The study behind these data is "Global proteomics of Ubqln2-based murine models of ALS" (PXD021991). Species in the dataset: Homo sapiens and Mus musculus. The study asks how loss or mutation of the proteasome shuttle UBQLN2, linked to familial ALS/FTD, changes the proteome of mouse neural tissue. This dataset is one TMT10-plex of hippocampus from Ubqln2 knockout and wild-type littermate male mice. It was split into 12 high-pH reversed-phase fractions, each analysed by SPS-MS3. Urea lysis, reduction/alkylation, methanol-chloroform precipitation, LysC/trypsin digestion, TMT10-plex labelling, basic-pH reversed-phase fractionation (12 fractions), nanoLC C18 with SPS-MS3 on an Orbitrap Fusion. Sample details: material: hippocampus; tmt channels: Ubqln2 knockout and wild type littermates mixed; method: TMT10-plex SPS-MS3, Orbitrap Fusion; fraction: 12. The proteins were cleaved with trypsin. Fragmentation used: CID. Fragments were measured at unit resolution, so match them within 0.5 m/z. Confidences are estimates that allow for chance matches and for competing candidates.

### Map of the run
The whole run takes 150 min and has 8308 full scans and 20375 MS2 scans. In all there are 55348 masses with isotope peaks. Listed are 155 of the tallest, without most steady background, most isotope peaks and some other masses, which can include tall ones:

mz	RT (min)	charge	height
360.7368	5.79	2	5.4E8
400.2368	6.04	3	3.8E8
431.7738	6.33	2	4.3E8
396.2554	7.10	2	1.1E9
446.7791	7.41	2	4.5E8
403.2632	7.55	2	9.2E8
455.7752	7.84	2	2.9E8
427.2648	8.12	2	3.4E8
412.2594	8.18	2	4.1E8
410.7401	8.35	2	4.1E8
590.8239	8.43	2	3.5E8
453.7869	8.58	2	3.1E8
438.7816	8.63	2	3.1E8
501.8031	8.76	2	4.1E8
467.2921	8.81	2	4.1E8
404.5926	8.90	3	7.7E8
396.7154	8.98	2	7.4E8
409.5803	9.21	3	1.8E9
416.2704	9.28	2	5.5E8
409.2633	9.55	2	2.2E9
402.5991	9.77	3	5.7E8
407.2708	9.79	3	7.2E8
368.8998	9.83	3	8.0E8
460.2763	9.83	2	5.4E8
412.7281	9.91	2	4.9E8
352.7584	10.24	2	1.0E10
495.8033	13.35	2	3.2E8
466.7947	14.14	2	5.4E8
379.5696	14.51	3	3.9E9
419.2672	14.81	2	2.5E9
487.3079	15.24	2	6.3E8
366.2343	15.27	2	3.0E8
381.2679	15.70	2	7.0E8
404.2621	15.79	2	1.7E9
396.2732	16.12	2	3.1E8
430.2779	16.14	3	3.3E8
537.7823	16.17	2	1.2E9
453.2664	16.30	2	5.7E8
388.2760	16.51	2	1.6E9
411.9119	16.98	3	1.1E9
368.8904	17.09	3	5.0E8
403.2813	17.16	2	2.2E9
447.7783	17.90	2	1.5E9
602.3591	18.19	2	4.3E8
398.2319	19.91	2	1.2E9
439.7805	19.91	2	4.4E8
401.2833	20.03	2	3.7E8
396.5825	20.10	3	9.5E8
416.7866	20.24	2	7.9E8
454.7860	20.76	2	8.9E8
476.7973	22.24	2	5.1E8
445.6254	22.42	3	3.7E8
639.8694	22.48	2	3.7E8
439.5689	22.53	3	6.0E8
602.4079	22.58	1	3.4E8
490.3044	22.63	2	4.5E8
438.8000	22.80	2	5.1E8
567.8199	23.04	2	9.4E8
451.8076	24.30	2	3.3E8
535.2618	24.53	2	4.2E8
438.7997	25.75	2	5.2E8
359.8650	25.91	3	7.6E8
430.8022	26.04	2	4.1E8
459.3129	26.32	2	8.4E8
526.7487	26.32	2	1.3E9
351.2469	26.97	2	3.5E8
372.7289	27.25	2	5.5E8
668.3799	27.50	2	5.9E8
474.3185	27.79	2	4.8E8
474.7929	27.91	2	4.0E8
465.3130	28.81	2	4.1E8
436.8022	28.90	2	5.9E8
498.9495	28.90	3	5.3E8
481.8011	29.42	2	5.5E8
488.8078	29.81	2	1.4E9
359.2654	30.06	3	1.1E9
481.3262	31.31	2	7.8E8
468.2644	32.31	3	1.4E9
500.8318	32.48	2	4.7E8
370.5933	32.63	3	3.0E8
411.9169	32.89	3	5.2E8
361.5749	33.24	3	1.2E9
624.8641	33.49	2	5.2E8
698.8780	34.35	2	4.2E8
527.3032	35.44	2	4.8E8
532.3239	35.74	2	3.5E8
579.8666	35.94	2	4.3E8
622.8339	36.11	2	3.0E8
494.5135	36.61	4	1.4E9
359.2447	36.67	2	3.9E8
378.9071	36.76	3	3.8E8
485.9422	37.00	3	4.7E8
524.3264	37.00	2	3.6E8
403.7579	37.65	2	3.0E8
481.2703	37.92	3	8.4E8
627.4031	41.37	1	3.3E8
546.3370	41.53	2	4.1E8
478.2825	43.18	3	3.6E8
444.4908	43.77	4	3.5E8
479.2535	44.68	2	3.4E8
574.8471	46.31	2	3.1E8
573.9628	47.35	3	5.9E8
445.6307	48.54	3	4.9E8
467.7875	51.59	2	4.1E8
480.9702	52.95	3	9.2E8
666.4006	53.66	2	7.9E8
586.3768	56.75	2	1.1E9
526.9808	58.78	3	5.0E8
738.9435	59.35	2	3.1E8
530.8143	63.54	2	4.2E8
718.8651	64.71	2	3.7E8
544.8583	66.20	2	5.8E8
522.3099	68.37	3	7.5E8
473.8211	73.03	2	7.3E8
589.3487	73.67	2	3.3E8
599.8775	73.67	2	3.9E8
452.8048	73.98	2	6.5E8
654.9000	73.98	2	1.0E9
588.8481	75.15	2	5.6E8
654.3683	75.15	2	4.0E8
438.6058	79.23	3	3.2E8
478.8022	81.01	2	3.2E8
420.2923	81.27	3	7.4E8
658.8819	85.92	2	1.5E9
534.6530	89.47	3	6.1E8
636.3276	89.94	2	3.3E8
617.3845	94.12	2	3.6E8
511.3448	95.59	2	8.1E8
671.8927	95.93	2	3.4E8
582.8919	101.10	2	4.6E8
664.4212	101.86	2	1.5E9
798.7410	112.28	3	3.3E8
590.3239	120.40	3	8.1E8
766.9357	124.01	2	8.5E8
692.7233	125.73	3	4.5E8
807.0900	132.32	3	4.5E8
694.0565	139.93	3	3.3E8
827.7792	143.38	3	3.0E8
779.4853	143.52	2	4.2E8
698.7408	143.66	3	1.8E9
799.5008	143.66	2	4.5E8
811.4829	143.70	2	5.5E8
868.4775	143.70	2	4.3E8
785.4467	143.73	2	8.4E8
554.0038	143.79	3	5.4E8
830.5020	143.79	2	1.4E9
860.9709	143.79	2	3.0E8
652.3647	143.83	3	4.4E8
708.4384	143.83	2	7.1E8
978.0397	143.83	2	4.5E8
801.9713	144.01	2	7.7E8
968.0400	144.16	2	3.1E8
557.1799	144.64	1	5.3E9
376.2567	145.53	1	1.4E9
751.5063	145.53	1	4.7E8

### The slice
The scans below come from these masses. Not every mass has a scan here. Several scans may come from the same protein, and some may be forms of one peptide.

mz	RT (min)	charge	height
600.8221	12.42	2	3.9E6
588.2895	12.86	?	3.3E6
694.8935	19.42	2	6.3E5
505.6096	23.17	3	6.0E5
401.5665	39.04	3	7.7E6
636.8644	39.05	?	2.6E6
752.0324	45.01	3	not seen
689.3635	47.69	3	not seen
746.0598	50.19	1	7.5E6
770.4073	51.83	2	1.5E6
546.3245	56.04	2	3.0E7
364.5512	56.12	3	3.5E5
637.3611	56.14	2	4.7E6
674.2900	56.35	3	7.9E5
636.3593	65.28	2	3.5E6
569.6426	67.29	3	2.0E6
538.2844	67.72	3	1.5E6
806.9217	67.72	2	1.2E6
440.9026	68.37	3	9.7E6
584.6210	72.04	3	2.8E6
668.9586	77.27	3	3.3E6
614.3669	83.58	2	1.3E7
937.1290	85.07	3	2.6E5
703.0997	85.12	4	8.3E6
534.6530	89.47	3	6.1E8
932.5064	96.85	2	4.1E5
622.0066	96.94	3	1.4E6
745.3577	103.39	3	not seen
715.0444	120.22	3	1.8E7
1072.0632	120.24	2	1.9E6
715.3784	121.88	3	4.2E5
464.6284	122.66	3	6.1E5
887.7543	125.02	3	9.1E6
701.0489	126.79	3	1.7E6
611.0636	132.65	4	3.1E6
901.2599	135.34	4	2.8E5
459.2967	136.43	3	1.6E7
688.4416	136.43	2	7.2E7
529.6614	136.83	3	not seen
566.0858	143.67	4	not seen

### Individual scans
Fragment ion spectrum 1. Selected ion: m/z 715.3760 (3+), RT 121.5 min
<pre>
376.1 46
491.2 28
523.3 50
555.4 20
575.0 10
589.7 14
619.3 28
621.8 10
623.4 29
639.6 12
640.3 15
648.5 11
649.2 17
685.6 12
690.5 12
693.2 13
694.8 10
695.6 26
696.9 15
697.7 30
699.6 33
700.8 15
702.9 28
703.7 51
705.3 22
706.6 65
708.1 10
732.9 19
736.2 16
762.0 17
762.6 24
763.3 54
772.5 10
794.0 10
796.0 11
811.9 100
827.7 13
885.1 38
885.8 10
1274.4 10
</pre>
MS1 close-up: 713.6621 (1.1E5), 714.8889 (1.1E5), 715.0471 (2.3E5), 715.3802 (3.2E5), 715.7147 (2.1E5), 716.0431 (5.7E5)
Explained peaks: nothing assigned
Rank 1: unidentified

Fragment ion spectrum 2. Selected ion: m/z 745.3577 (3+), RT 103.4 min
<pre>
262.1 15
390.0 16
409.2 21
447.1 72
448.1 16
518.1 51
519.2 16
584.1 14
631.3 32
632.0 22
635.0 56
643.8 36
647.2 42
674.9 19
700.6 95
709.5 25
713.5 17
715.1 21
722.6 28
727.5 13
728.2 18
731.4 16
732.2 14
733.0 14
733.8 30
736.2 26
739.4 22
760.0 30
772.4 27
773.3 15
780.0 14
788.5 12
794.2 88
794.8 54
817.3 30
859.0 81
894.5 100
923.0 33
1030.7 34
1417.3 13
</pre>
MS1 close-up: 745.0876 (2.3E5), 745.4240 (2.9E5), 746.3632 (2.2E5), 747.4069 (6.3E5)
Explained peaks: y2 = 262.1; y3 = 390.0; y8(2+) = 409.2; y4 = 447.1; y4+i = 448.1; y5 = 518.1; y5+i = 519.2; b9-H2O(2+) = 635.0; b9(2+) = 643.8; y6 = 647.2; b10(2+) = 709.5; y7-H2O = 728.2; prec-H2O(3+) = 739.4; b12(2+) = 794.2; y8 = 817.3; b13(2+) = 859.0; b14(2+) = 894.5; b15(2+) = 923.0; b17(2+) = 1030.7; b10 = 1417.3
Rank 1: (tmt)-YLDADQSYTMAVEAGQSR [very likely]

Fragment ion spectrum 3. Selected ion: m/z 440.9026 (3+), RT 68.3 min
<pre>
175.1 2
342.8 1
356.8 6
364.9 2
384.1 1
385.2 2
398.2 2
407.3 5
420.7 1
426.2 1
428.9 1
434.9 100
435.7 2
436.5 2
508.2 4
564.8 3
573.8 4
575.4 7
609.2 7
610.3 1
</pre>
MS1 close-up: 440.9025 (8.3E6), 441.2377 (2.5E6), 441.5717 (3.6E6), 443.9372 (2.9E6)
Explained peaks: y1 = 175.1; b4(2+) = 356.8; b5(2+) = 407.3; prec-H2O(3+) = 434.9; y4 = 508.2; b8-H2O(2+) = 564.8; b8(2+) = 573.8; b3 = 575.4; y5 = 609.2; y5+i = 610.3
Rank 1: (tmt)-LTMHTAFDR [near certain]

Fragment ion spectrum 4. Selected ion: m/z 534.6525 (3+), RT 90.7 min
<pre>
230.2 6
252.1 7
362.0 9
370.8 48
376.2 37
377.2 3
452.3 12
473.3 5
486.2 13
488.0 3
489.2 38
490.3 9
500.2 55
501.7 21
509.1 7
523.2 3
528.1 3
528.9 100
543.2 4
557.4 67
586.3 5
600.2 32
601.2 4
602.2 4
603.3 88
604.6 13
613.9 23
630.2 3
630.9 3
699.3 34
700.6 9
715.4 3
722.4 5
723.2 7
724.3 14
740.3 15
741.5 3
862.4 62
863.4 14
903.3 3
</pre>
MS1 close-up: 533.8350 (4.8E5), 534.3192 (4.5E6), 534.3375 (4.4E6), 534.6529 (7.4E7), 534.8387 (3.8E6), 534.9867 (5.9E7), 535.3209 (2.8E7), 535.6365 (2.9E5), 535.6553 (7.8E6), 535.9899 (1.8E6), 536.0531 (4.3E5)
Explained peaks: y4(2+) = 370.8; y1 = 376.2; y1+i = 377.2; y5(2+) = 452.3; y2 = 489.2; y2+i = 490.3; b7(2+) = 500.2; y6(2+) = 501.7; b8(2+) = 557.4; y3-NH3 = 586.3; b4 = 600.2; b4+i = 601.2; y3 = 603.3; b9(2+) = 613.9; y9(2+) = 630.2; b5 = 699.3; y4-H2O = 722.4; y4 = 740.3; y4+i = 741.5; b6 = 862.4; b6+i = 863.4; y5 = 903.3
Rank 1: (tmt)-IGAEVYHNLK(tmt) [near certain]

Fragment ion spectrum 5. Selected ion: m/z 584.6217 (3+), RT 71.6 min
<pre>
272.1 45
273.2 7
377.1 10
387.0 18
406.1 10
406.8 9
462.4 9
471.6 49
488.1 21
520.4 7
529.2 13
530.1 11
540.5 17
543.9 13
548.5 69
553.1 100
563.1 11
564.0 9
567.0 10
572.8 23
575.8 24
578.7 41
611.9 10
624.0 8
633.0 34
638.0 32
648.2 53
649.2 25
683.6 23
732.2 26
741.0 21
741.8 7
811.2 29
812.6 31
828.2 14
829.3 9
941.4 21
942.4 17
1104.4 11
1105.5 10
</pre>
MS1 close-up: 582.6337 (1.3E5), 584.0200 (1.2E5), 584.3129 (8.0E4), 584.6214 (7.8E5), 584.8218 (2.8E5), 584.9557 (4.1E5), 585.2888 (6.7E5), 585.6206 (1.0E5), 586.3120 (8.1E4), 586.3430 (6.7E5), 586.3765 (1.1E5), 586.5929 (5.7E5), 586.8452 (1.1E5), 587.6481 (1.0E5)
Explained peaks: y2 = 272.1; y3 = 387.0; y6(2+) = 406.1; b7-H2O(2+) or y7(2+) = 462.4; b7(2+) = 471.6; y4 = 488.1; y8(2+) = 520.4; b3 = 529.2; b8-H2O(2+) = 543.9; b8(2+) = 553.1; prec-H2O(3+) = 578.7; b9(2+) = 633.0; y5 = 648.2; y5+i = 649.2; b10(2+) = 683.6; b11(2+) = 741.0; y6 = 811.2; b6 = 828.2; b6+i = 829.3; b7 = 941.4; b8 = 1104.4
Rank 1: (tmt)-TPTPSDLYC(cam)TDPR [near certain]

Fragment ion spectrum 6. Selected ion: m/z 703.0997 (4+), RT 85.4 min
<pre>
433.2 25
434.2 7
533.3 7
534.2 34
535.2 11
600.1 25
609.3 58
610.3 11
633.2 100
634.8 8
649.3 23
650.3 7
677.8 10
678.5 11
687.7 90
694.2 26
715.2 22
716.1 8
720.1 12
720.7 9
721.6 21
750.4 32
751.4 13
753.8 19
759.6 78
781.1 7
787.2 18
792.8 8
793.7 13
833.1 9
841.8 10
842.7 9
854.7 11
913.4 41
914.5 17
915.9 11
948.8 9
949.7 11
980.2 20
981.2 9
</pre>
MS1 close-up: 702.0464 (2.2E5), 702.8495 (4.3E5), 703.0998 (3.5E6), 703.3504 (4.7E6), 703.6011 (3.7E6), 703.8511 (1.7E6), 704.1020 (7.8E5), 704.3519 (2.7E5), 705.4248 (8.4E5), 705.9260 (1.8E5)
Explained peaks: y2 = 433.2; y2+i = 434.2; y3 or y13(3+) = 534.2; b15(3+) = 609.3; b16(3+) or y10(2+) = 633.2; y4 = 649.3; y4+i = 650.3; b17(3+) = 687.7; y5 = 750.4; y5+i = 751.4; b19(3+) = 759.6; y6 = 913.4; y6+i = 914.5
Rank 1: TK(tmt)SC(cam)SGVMEFSTSGHAYTDTGK(tmt) [very likely]

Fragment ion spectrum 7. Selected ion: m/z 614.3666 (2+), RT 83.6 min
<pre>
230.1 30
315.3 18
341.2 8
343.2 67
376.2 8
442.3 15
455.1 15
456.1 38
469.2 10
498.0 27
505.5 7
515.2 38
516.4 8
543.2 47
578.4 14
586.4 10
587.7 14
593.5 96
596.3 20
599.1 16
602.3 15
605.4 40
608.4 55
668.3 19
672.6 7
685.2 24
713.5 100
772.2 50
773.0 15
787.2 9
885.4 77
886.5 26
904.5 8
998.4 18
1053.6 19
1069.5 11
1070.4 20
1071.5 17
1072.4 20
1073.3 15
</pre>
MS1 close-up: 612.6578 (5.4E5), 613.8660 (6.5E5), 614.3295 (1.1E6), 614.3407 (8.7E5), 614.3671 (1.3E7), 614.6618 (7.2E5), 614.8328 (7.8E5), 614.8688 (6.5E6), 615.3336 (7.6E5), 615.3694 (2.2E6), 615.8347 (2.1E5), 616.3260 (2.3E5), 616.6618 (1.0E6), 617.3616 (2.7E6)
Explained peaks: a1 = 315.3; b1 or y7(2+) = 343.2; b2 = 456.1; y5 = 515.2; b3 = 543.2; a4 = 586.4; b4-H2O or y6-H2O = 596.3; prec-H2O(2+) = 605.4; y7-NH3 = 668.3; y7 = 685.2; b5 = 713.5; y8 = 772.2; y9 = 885.4; y9+i = 886.5; b9 = 1053.6
Rank 1: (tmt)-LLSAVPGGER [near certain]

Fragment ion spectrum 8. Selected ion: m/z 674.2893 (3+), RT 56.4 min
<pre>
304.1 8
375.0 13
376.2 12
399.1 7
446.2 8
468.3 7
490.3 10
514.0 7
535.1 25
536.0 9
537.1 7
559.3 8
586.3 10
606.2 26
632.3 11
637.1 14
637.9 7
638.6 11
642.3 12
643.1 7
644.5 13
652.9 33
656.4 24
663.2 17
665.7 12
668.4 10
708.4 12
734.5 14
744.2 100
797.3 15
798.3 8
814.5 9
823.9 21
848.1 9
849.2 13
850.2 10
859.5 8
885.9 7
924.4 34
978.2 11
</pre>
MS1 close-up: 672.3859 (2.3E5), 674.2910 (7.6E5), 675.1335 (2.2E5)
Explained peaks: y2 = 304.1; y3 = 375.0; b2 = 490.3; y4 = 535.1; y4+i = 536.0; y5 = 606.2; b8(2+) = 644.5; prec-H2O(3+) = 668.4; b9(2+) = 708.4; b10(2+) = 744.2; b4 = 797.3; b4+i = 798.3; b11(2+) = 823.9; y7 = 849.2; b12(2+) = 859.5
Rank 1: (tmt)-M(ox)LFC(cam)SC(cam)QDQAC(cam)AER [near certain]

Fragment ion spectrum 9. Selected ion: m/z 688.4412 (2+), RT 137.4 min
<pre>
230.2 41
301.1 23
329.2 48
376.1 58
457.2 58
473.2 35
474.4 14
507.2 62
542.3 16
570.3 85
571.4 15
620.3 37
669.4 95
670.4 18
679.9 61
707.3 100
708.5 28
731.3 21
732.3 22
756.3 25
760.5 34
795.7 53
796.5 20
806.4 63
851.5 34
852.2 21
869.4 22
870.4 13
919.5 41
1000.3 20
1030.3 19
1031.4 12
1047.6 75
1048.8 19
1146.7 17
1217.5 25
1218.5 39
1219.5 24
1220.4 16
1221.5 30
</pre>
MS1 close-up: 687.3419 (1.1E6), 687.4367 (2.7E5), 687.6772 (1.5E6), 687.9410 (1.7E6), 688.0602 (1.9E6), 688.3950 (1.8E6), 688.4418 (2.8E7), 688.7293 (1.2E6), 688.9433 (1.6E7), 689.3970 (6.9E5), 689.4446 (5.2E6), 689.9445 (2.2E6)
Explained peaks: a1 = 301.1; b1 = 329.2; y1 = 376.1; b2 = 457.2; y2 = 507.2; a3 = 542.3; b3 = 570.3; b3+i = 571.4; y3 = 620.3; b4 = 669.4; b4+i = 670.4; y4 = 707.3; b5 = 756.3; y5 = 806.4; b6-H2O = 851.5; b6 = 869.4; b6+i = 870.4; y6 = 919.5; y7 = 1047.6
Rank 1: (tmt)-VQLVSIMK(tmt) [near certain]

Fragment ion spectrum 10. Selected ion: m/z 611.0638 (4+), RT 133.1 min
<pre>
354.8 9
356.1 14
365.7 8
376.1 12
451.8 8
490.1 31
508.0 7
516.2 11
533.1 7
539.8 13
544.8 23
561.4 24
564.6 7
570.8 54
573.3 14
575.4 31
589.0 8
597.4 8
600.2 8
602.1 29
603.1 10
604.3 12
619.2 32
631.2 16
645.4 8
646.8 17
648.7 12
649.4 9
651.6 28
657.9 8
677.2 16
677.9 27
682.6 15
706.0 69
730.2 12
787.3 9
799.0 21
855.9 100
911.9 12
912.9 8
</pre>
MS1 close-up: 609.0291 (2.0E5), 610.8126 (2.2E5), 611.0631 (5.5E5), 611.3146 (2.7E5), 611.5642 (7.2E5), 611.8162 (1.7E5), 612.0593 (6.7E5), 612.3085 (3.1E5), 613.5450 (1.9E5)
Explained peaks: y1 = 376.1; b7(2+) = 451.8; y2 = 490.1; y7(2+) = 539.8; b9(2+) = 544.8; b10(2+) = 573.3; y8(2+) = 575.4; b4 = 631.2; b11(2+) = 646.8; y9(2+) = 648.7; y10(2+) = 677.2; b12(2+) = 682.6; y11(2+) = 706.0; b5 = 730.2; b6 = 787.3
Rank 1: (tmt)-DATNVGDEGGFAPNILENK(tmt) with a sodium ion in place of a proton (+21.982 Da); the site is not settled [very likely]

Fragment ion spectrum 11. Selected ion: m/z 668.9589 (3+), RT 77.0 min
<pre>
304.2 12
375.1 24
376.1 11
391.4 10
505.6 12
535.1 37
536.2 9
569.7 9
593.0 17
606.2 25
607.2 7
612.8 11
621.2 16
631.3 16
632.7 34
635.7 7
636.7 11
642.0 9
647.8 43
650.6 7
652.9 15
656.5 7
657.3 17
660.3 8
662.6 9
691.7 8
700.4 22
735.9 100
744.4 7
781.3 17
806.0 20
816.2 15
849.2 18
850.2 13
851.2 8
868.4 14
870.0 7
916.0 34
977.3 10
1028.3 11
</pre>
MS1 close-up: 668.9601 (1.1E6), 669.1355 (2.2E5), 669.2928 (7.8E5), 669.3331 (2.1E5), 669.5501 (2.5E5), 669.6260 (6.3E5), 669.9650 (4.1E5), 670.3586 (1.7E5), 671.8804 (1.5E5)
Against scan 8, this peptide measures about 15.99 Da lighter. Recurring here: scan 8's y3, y4, y5 and y7. Shifted by that mass, divided by the ion's charge: that scan's b4 to 781.3, b8(2+) to 636.7, b9(2+) to 700.4, b10(2+) to 735.9, b11(2+) to 816.2.
Explained peaks: y3 = 375.1; y4 = 535.1; y4+i = 536.2; b7-H2O(2+) or y9(2+) = 569.7; y5 = 606.2; y5+i = 607.2; y10(2+) = 612.8; b3 = 621.2; b8(2+) = 636.7; b9(2+) = 700.4; b10(2+) = 735.9; b4 = 781.3; b11(2+) = 816.2; y7 = 849.2; b5 = 868.4; b13(2+) = 916.0; y8 = 977.3; b6 = 1028.3
Rank 1: (tmt)-MLFC(cam)SC(cam)QDQAC(cam)AER [near certain]

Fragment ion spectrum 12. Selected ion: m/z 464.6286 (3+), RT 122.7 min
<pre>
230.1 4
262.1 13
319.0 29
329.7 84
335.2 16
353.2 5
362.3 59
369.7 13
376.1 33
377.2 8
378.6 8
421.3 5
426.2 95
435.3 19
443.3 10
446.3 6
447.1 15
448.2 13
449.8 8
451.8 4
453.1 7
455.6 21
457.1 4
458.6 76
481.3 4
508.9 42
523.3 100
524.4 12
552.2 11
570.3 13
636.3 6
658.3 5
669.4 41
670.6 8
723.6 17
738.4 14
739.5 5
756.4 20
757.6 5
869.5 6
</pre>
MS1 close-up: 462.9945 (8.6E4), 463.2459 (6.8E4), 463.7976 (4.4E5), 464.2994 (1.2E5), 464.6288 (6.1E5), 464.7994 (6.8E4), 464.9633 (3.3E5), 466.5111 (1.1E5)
Against scan 9, the neutral mass is about 16.00 Da heavier. The peaks in common include that scan's b2, b3, b4, b5, b6 and y1. Shifted by that mass: scan 9's y2 to 523.3, y3 to 636.3.
Explained peaks: y2(2+) = 262.1; y3(2+) = 319.0; b4(2+) = 335.2; y4-H2O(2+) = 353.2; y4(2+) = 362.3; b5-H2O(2+) = 369.7; y1 = 376.1; y1+i = 377.2; b5(2+) = 378.6; b6-H2O(2+) = 426.2; b6(2+) = 435.3; b2 = 457.1; prec-H2O(3+) = 458.6; b7(2+) = 508.9; y2 = 523.3; y2+i = 524.4; b3-H2O = 552.2; b3 = 570.3; y3 = 636.3; b4 = 669.4; b5-H2O = 738.4; b5-H2O+i = 739.5; b5 = 756.4; b6 = 869.5
Rank 1: (tmt)-VQLVSIM(ox)K(tmt) [near certain]

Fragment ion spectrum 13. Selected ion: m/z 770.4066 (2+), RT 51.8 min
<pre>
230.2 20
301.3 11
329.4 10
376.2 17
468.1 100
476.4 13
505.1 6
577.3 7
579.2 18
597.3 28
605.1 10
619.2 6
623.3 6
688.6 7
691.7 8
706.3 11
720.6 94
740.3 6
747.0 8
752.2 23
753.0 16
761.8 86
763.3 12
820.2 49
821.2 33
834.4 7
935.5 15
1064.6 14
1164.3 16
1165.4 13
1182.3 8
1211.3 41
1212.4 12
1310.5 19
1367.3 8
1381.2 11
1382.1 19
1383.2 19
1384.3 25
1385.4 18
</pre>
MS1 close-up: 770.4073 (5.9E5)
Explained peaks: a1 = 301.3; b1 = 329.4; y1 = 376.2; y6(2+) = 468.1; b2 = 476.4; y2 = 505.1; a3 = 577.3; y8-H2O(2+) = 597.3; b3 = 605.1; y3 = 619.2; y4-H2O = 688.6; y4 = 706.3; prec-H2O(2+) = 761.8; y5 = 820.2; b5 = 834.4; y6 = 935.5; y7 = 1064.6; b8 = 1164.3; b8+i = 1165.4; y8 = 1211.3; y8+i = 1212.4
Rank 1: (tmt)-VFEDNSNEK(tmt) [near certain]

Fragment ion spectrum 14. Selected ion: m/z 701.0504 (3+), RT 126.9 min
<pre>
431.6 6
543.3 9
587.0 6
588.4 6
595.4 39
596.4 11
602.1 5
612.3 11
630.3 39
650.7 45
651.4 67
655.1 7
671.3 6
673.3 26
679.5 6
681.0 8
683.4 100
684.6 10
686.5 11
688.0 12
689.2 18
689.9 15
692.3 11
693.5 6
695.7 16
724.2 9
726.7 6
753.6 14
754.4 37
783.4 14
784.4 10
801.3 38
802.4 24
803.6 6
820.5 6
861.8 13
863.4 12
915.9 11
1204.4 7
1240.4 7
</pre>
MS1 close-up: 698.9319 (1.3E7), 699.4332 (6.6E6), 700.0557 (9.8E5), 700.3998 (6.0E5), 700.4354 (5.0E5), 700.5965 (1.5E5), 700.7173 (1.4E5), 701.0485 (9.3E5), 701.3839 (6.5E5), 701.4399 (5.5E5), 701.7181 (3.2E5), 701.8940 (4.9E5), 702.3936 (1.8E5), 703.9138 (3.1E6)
Explained peaks: b3 = 587.0; y5 = 595.4; y5+i = 596.4; y10(2+) = 602.1; y11(2+) = 650.7; b4 = 688.0; b10(2+) = 689.2; y6 = 724.2; b11(2+) = 754.4; b5-H2O = 783.4; b5 = 801.3; b14(2+) = 915.9; b9 = 1240.4
Rank 1: (tmt)-DIETLPPNMHEPIIPR [near certain]

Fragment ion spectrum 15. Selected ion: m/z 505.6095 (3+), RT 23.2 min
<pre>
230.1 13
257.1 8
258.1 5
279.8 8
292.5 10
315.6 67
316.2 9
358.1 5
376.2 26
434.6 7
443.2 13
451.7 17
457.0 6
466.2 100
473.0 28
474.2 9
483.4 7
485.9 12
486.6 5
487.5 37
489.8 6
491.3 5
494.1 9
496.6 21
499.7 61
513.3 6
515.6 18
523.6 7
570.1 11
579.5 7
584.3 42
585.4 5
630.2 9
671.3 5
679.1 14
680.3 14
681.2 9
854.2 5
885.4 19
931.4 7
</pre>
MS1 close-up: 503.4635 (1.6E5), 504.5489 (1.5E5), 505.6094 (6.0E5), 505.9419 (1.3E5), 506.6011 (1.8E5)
Explained peaks: y2(2+) = 257.1; b3(2+) = 315.6; y1 = 376.2; y5(2+) = 443.2; b5(2+) = 466.2; a2 = 487.5; prec-H2O(3+) = 499.7; y2 = 513.3; b7(2+) = 570.1; y3 = 584.3; y3+i = 585.4; b3 = 630.2; y5 = 885.4; b5 = 931.4
Rank 1: (tmt)-REDWDAHK(tmt) [near certain]

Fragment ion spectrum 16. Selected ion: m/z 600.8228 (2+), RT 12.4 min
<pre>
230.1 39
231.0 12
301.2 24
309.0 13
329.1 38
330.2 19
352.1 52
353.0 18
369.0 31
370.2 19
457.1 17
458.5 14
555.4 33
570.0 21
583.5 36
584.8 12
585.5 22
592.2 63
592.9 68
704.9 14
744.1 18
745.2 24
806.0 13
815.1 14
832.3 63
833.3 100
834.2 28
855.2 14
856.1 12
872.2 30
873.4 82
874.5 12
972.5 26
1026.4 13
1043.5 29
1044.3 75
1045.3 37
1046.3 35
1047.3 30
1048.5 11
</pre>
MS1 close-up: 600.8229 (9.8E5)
Explained peaks: a1 = 301.2; b1 = 329.1; y3 = 369.0; b2 = 457.1; y6 = 744.1; b5-NH3 = 815.1; b5 = 832.3; y7-NH3 = 855.2; y7 = 872.2; b7 = 1026.4
Rank 1: (tmt)-VQC(cam)SQPPR [near certain]

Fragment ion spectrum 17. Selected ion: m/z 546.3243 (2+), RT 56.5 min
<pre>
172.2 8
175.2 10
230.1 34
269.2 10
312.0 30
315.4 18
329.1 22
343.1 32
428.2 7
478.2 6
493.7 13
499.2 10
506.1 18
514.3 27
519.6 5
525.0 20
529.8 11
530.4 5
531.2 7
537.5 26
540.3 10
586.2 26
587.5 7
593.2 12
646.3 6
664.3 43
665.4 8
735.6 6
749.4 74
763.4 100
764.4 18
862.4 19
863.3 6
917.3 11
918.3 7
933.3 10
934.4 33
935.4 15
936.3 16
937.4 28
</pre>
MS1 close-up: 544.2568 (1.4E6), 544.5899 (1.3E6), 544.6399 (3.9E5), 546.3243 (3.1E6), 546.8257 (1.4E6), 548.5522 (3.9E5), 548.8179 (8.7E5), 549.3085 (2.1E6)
Explained peaks: y1 = 175.2; y3-NH3 = 312.0; y3 = 329.1; b1 = 343.1; y4 = 428.2; a2 = 478.2; y5 = 499.2; b2 = 506.1; prec-H2O(2+) = 537.5; y6 = 586.2; b3 = 593.2; b4-H2O = 646.3; b4 = 664.3; b4+i = 665.4; y7 = 749.4; b5 = 763.4; b5+i = 764.4
Rank 1: (tmt)-LYSAVPGR [near certain]

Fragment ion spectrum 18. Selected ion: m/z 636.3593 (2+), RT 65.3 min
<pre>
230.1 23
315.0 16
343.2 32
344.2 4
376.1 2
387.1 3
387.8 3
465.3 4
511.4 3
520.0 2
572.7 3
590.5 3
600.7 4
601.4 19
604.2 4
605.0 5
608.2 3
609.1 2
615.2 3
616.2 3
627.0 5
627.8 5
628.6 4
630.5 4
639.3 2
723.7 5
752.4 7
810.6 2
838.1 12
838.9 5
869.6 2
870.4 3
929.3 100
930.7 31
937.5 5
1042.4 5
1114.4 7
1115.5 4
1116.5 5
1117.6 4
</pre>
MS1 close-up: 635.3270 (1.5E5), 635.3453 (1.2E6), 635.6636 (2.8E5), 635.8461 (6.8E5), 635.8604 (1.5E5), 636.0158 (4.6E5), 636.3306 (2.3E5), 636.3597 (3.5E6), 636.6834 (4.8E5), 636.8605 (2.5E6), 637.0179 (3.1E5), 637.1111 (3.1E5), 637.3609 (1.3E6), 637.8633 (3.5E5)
Explained peaks: a1 = 315.0; b1 = 343.2; y8(2+) = 465.3; b3 = 511.4; y5-H2O = 615.2; b4 = 639.3; b5 = 752.4; y8 = 929.3; b7 = 937.5
Rank 1: (tmt)-LPAQLGQC(cam)R [very likely]

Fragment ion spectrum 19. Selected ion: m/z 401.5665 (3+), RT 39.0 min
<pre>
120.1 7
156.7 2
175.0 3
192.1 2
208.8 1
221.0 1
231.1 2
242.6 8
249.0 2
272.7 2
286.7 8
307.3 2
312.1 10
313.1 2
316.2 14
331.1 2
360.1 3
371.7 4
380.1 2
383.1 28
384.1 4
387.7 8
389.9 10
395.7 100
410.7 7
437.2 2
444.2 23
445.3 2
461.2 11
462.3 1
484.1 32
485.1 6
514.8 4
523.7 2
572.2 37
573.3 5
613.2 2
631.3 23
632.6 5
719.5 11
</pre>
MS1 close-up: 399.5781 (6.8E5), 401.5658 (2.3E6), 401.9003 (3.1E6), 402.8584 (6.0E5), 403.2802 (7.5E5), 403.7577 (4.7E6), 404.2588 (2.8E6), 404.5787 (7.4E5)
Explained peaks: immonium F = 120.1; y1 = 175.0; y4(2+) = 242.6; b3(2+) = 286.7; y2 = 312.1; y5(2+) = 316.2; b1 = 331.1; b4(2+) = 360.1; y3 = 383.1; y3+i = 384.1; prec-H2O(3+) = 395.7; b5(2+) = 410.7; b2 = 444.2; b2+i = 445.3; y4 = 484.1; y4+i = 485.1; b7(2+) = 514.8; b3 = 572.2; b3+i = 573.3; y5 = 631.3; b4 = 719.5
Rank 1: (tmt)-TLQFTAHR [near certain]

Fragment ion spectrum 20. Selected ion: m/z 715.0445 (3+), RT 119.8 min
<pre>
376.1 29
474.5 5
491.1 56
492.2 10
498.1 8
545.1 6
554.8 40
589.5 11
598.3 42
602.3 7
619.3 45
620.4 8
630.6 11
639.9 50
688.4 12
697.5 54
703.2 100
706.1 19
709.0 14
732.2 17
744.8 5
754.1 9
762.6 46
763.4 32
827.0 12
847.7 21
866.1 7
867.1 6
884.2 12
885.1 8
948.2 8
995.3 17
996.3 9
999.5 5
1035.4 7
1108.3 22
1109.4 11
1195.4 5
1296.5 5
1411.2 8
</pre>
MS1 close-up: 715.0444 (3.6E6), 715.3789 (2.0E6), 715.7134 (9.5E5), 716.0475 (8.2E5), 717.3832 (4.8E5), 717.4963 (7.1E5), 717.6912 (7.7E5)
Explained peaks: y1 = 376.1; y6(2+) = 474.5; y2 = 491.1; y2+i = 492.2; b7(2+) = 498.1; b8(2+) = 554.8; b9(2+) = 598.3; y3-NH3 = 602.3; y3 = 619.3; y3+i = 620.4; y9-NH3(2+) or y9-H2O(2+) = 630.6; b11-H2O(2+) = 697.5; b5 = 703.2; b11(2+) = 706.1; prec-H2O(3+) = 709.0; y4 = 732.2; b12(2+) = 762.6; b13(2+) = 827.0; b6 = 866.1; b14(2+) = 884.2; y6 = 948.2; b7 = 995.3; b7+i = 996.3; y7 = 1035.4; b8 = 1108.3; b8+i = 1109.4; b9 = 1195.4; b10 = 1296.5
Rank 1: (tmt)-ALSDSYELSTDLQDK(tmt) [near certain]

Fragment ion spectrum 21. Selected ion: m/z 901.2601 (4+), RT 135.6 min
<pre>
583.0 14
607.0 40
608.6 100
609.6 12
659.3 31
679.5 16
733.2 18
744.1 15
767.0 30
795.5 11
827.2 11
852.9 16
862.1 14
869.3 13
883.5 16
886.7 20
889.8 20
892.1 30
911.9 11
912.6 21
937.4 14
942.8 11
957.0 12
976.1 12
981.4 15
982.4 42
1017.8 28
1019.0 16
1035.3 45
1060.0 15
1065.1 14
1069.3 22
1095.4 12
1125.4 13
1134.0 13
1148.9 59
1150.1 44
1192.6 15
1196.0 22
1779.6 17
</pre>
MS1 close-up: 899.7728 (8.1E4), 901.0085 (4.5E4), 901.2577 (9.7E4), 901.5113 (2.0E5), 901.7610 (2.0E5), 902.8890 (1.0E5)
Explained peaks: y7(2+) = 607.0; y4 = 659.3; y16(3+) = 795.5; b14(2+) = 889.8; b15-NH3(2+) or b15-H2O(2+) = 1060.0; y15(2+) = 1148.9; y16(2+) = 1192.6
Rank 1: (tmt)-SNPSEVVEFSTC(cam)PDK(tmt)PGVPVK(tmt)PSVK(tmt) at M+1 [very likely]

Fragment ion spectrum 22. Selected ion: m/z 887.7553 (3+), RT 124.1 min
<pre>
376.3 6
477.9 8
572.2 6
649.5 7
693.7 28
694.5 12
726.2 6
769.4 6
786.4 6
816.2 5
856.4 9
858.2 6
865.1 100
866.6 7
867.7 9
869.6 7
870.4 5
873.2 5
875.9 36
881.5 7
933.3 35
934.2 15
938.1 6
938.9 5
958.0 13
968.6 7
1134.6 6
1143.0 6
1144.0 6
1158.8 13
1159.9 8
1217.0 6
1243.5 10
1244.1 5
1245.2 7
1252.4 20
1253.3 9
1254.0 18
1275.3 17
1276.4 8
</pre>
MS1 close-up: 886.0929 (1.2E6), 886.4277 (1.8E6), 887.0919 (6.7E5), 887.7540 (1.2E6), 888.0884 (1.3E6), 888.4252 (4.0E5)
Explained peaks: nothing assigned
Rank 1: unidentified

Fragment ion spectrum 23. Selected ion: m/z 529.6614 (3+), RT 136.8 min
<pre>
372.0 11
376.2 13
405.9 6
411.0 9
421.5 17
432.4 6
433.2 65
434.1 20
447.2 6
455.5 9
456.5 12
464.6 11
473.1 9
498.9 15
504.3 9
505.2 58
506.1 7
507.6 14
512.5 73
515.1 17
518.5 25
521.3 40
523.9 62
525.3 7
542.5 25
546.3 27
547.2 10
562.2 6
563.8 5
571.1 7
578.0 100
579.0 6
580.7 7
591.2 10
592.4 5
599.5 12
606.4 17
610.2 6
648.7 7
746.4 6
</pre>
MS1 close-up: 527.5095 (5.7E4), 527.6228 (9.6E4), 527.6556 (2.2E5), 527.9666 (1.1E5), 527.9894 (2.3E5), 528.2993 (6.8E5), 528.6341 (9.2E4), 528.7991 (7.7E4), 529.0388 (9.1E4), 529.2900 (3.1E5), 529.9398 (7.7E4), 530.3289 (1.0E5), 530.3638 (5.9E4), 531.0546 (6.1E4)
Explained peaks: y1 = 376.2; b5(2+) = 421.5; y2 = 433.2; y2+i = 434.1; b6(2+) = 464.6; b7-H2O(2+) = 512.5; b7(2+) = 521.3; prec-H2O(3+) = 523.9; y3 = 546.3; y3+i = 547.2; b8(2+) = 578.0; b9(2+) = 606.4; y5 = 746.4
Rank 1: (tmt)-VEHFVSILGK(tmt) [very likely]

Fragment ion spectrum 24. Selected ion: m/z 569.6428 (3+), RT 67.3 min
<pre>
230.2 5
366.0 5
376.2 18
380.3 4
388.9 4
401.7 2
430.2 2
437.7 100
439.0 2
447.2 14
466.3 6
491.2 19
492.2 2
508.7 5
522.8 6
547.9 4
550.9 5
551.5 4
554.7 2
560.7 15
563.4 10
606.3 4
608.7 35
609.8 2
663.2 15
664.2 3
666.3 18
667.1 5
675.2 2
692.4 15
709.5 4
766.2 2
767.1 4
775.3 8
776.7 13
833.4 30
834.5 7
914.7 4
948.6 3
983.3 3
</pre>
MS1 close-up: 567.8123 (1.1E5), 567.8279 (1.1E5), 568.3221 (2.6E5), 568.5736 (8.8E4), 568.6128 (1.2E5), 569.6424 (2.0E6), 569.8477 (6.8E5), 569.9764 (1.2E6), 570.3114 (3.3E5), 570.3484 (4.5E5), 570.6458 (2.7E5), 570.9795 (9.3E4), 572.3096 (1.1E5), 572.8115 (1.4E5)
Explained peaks: y1 = 376.2; y5(2+) = 388.9; b5(2+) = 437.7; y2 = 491.2; y2+i = 492.2; b7(2+) = 522.8; y3 = 606.3; b9(2+) = 608.7; y4 = 663.2; y4+i = 664.2; b10(2+) = 666.3; y6 = 833.4; y6+i = 834.5
Rank 1: (tmt)-RPFEDGLGDDK(tmt) [near certain]

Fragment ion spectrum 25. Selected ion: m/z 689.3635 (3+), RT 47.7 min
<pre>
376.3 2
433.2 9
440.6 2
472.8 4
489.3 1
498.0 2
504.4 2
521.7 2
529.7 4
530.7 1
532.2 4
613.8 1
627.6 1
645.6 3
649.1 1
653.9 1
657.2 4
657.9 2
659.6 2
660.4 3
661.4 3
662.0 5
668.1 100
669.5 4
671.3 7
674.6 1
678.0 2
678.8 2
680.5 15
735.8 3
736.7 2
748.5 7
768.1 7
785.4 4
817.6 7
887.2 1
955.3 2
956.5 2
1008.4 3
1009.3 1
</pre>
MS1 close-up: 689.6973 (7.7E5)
Explained peaks: y1 = 376.3; y2 = 433.2; b6(2+) = 472.8; b7(2+) = 529.7; y3 = 532.2; b11(2+) = 768.1; b12(2+) = 817.6; y7 = 1008.4; y7+i = 1009.3
Rank 1: (tmt)-RGQM(ox)PENPYSEVGK(tmt) [near certain]

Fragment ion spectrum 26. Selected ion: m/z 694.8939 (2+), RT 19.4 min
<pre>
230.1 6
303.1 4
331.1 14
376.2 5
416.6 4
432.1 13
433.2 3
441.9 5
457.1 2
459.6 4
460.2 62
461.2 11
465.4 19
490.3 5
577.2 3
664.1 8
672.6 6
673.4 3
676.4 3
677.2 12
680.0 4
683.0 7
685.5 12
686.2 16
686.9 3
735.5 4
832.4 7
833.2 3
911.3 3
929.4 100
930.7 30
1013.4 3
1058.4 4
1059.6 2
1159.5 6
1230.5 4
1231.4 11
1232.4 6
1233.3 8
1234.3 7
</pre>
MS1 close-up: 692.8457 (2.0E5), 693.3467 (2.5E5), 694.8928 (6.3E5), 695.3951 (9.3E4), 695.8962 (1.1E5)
Explained peaks: a1 = 303.1; b1 = 331.1; y1 = 376.2; y6(2+) = 416.6; a2 = 432.1; b2 = 460.2; b2+i = 461.2; y7(2+) = 465.4; y2 = 490.3; y3 = 577.2; y4 = 664.1; prec-H2O(2+) = 685.5; y5 = 735.5; y6 = 832.4; y7 = 929.4; b8 = 1013.4; y8 = 1058.4; y8+i = 1059.6
Rank 1: (tmt)-TEPPASSNK(tmt) [near certain]

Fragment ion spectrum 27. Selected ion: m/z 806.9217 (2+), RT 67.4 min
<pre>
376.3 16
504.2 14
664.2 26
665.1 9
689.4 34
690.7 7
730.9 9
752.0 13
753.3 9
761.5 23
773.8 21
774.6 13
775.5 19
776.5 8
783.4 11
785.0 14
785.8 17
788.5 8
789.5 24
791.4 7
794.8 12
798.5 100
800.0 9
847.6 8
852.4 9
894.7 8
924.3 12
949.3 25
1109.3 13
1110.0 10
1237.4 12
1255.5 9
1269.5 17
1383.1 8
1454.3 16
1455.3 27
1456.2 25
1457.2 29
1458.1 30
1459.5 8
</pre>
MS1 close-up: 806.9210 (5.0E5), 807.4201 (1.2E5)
Explained peaks: y1 = 376.3; y2 or b2 = 504.2; y3 = 664.2; y3+i = 665.1; b4 = 689.4; y5 = 924.3; b6 = 949.3; b7 or y7 = 1109.3; b8 = 1237.4; y8 = 1269.5
Rank 1: (tmt)-NC(cam)GQLFC(cam)QK(tmt) [near certain]

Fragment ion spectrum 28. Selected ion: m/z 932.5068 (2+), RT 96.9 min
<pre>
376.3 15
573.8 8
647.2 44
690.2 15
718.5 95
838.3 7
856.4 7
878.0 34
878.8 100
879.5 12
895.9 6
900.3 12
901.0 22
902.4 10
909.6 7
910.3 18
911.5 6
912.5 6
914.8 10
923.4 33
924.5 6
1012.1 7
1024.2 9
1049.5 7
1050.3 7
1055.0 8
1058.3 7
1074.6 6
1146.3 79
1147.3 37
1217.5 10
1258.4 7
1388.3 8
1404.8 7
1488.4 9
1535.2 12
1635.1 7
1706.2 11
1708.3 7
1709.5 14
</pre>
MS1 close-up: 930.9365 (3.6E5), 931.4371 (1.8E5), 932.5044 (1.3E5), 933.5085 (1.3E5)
Explained peaks: y1 = 376.3; y8(2+) = 573.8; b4 = 647.2; a5 = 690.2; b5 = 718.5; y5 = 838.3; prec-H2O(2+) = 923.4; y7 = 1049.5; y8 = 1146.3; y8+i = 1147.3; y9 = 1217.5; b10 = 1258.4; y11 = 1388.3; b12 = 1488.4
Rank 1: (tmt)-VFGNAPPNTMTEK(tmt) [near certain]

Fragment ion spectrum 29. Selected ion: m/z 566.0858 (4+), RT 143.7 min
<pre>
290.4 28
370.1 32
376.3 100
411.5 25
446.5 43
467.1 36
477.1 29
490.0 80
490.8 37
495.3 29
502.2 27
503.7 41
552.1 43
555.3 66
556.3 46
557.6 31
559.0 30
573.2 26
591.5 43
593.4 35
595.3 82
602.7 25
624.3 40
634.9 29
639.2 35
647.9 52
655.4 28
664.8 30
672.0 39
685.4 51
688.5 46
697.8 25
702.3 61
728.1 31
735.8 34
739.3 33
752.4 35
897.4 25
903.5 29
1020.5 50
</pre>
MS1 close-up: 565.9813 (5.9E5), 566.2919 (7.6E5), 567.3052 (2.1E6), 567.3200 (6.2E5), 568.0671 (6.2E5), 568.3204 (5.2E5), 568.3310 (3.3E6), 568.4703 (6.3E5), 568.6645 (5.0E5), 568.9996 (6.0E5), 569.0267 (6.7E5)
Explained peaks: nothing assigned
Rank 1: unidentified

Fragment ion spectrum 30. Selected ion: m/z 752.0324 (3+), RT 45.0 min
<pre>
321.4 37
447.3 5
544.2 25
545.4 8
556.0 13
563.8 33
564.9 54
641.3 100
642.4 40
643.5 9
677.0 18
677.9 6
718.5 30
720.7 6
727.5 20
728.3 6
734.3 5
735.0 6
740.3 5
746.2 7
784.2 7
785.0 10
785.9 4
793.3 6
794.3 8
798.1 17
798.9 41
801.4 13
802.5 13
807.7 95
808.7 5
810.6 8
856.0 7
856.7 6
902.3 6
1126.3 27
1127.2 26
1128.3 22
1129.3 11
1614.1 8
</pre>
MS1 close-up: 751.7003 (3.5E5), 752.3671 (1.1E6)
Explained peaks: y4(2+) = 321.4; y2 = 447.3; y3 = 544.2; y3+i = 545.4; y8-H2O(2+) = 556.0; b7(2+) = 563.8; y8(2+) = 564.9; y4 = 641.3; y4+i = 642.4; b9(2+) = 677.0; b10-H2O(2+) = 718.5; b10(2+) = 727.5; prec-H2O(3+) = 746.2; b11-H2O(2+) = 798.1; y5 = 801.4; b11(2+) = 807.7; b12(2+) = 856.0; y6 = 902.3; b7 = 1126.3
Rank 1: (tmt)-PHC(cam)VC(cam)QDPETC(cam)PPAK(tmt) [very likely]

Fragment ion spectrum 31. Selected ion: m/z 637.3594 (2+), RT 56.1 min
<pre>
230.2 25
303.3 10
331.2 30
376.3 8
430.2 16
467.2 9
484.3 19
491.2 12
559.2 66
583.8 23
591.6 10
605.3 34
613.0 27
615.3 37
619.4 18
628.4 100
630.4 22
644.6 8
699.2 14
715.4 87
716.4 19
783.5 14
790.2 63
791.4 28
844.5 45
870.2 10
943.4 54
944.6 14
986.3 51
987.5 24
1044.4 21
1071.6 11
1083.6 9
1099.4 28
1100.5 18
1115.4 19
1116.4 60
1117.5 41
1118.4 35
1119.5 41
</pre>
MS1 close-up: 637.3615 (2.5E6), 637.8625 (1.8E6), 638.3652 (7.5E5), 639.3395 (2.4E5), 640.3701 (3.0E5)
Explained peaks: a1 = 303.3; b1 = 331.2; b2 = 430.2; y4-NH3 = 467.2; y4 = 484.3; b3 = 559.2; prec-H2O(2+) = 628.4; b4 = 630.4; y6 = 715.4; y6+i = 716.4; b5 = 790.2; y7 = 844.5; y8 = 943.4; y8+i = 944.6; b7 = 986.3; b7+i = 987.5; b8 = 1099.4; b8+i = 1100.5
Rank 1: (tmt)-TVEAC(cam)PVIR [near certain]

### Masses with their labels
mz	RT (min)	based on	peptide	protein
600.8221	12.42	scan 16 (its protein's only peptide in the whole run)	(tmt)-VQC(cam)SQPPR	Ppp1r3g (rests on one peptide)
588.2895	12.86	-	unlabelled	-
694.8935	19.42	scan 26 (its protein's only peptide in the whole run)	(tmt)-TEPPASSNK(tmt)	Fndc3a (rests on one peptide)
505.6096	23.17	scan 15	(tmt)-REDWDAHK(tmt)	Ajm1
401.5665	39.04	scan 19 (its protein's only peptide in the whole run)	(tmt)-TLQFTAHR	Arfgap1 (rests on one peptide)
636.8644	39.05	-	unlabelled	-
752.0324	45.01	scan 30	(tmt)-PHC(cam)VC(cam)QDPETC(cam)PPAK(tmt)	Sparcl1
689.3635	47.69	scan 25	(tmt)-RGQM(ox)PENPYSEVGK(tmt)	Shank2
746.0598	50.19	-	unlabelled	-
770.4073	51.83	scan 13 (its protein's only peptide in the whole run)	(tmt)-VFEDNSNEK(tmt)	Htatsf1 (rests on one peptide)
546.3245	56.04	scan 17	(tmt)-LYSAVPGR	Shank2 (or a close relative)
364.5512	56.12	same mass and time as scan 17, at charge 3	(tmt)-LYSAVPGR	Shank2 (or a close relative)
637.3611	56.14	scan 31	(tmt)-TVEAC(cam)PVIR	Igf2r
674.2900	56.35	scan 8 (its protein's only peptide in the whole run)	(tmt)-M(ox)LFC(cam)SC(cam)QDQAC(cam)AER	Gfra2 (rests on one peptide)
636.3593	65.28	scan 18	(tmt)-LPAQLGQC(cam)R	Lrrc8d
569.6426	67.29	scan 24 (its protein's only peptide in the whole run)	(tmt)-RPFEDGLGDDK(tmt)	Strbp (rests on one peptide)
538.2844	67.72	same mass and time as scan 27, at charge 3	(tmt)-NC(cam)GQLFC(cam)QK(tmt)	Wdfy3
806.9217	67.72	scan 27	(tmt)-NC(cam)GQLFC(cam)QK(tmt)	Wdfy3
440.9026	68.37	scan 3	(tmt)-LTMHTAFDR	Wdfy3
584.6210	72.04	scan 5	(tmt)-TPTPSDLYC(cam)TDPR	Ajm1
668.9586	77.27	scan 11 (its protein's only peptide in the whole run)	(tmt)-MLFC(cam)SC(cam)QDQAC(cam)AER	Gfra2 (rests on one peptide)
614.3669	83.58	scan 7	(tmt)-LLSAVPGGER	Iqsec2
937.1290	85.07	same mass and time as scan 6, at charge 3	TK(tmt)SC(cam)SGVMEFSTSGHAYTDTGK(tmt)	Vdac3
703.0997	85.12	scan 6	TK(tmt)SC(cam)SGVMEFSTSGHAYTDTGK(tmt)	Vdac3
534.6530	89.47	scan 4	(tmt)-IGAEVYHNLK(tmt)	Eno1
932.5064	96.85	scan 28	(tmt)-VFGNAPPNTMTEK(tmt)	Wdfy3
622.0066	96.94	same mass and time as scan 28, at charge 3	(tmt)-VFGNAPPNTMTEK(tmt)	Wdfy3
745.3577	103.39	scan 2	(tmt)-YLDADQSYTMAVEAGQSR	Rmc1
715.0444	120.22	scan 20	(tmt)-ALSDSYELSTDLQDK(tmt)	Iqsec2
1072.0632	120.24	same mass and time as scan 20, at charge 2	(tmt)-ALSDSYELSTDLQDK(tmt)	Iqsec2
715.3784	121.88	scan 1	unlabelled	-
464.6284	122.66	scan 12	(tmt)-VQLVSIM(ox)K(tmt)	Ncdn
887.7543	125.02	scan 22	unlabelled	-
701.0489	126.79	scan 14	(tmt)-DIETLPPNMHEPIIPR	Wdfy3
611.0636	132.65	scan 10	(tmt)-DATNVGDEGGFAPNILENK(tmt) + a sodium ion in place of a proton (+21.982 Da) (site open)	Eno1
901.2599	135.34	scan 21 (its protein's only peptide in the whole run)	(tmt)-SNPSEVVEFSTC(cam)PDK(tmt)PGVPVK(tmt)PSVK(tmt) at M+1	Fndc3a (rests on one peptide)
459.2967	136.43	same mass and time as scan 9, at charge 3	(tmt)-VQLVSIMK(tmt)	Ncdn
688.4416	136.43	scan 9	(tmt)-VQLVSIMK(tmt)	Ncdn
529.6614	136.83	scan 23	(tmt)-VEHFVSILGK(tmt)	Lrrc8d
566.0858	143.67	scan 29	unlabelled	-

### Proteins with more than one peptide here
- Scans 3, 14, 27 and 28: 4 peptides of WD repeat and FYVE domain-containing protein 3 (Wdfy3, Q6VNB8). These scans cover residues 61-73, 2560-2575, 3378-3386 and 3460-3468 of its 3508 residues.
- Scans 4 and 10: 2 peptides of Alpha-enolase (Eno1, P17182). These scans cover residues 184-193 and 203-221 of its 434 residues.
- Scans 5 and 15: 2 peptides of Apical junction component 1 homolog (Ajm1, A2AJA9). These scans cover residues 238-250 and 700-707 of its 974 residues.
- Scans 7 and 20: 2 peptides of IQ motif and SEC7 domain-containing protein 2 (Iqsec2, Q5DU25). These scans cover residues 308-322 and 1036-1045 of its 1478 residues.
- Scans 17 and 25: 2 peptides of SH3 and multiple ankyrin repeat domains protein 2 (Shank2, Q80Z38). These scans cover residues 143-150 and 607-620 of its 1476 residues. 1 of the peptides could also come from a close relative.
- Scans 18 and 23: 2 peptides of Volume-regulated anion channel subunit LRRC8D (Lrrc8d, Q8BGR2). These scans cover residues 194-203 and 814-822 of its 859 residues.
- Scans 21 and 26: 2 peptides of Fibronectin type-III domain-containing protein 3A (Fndc3a, Q8BX90). These scans cover residues 549-573 and 1148-1156 of its 1198 residues.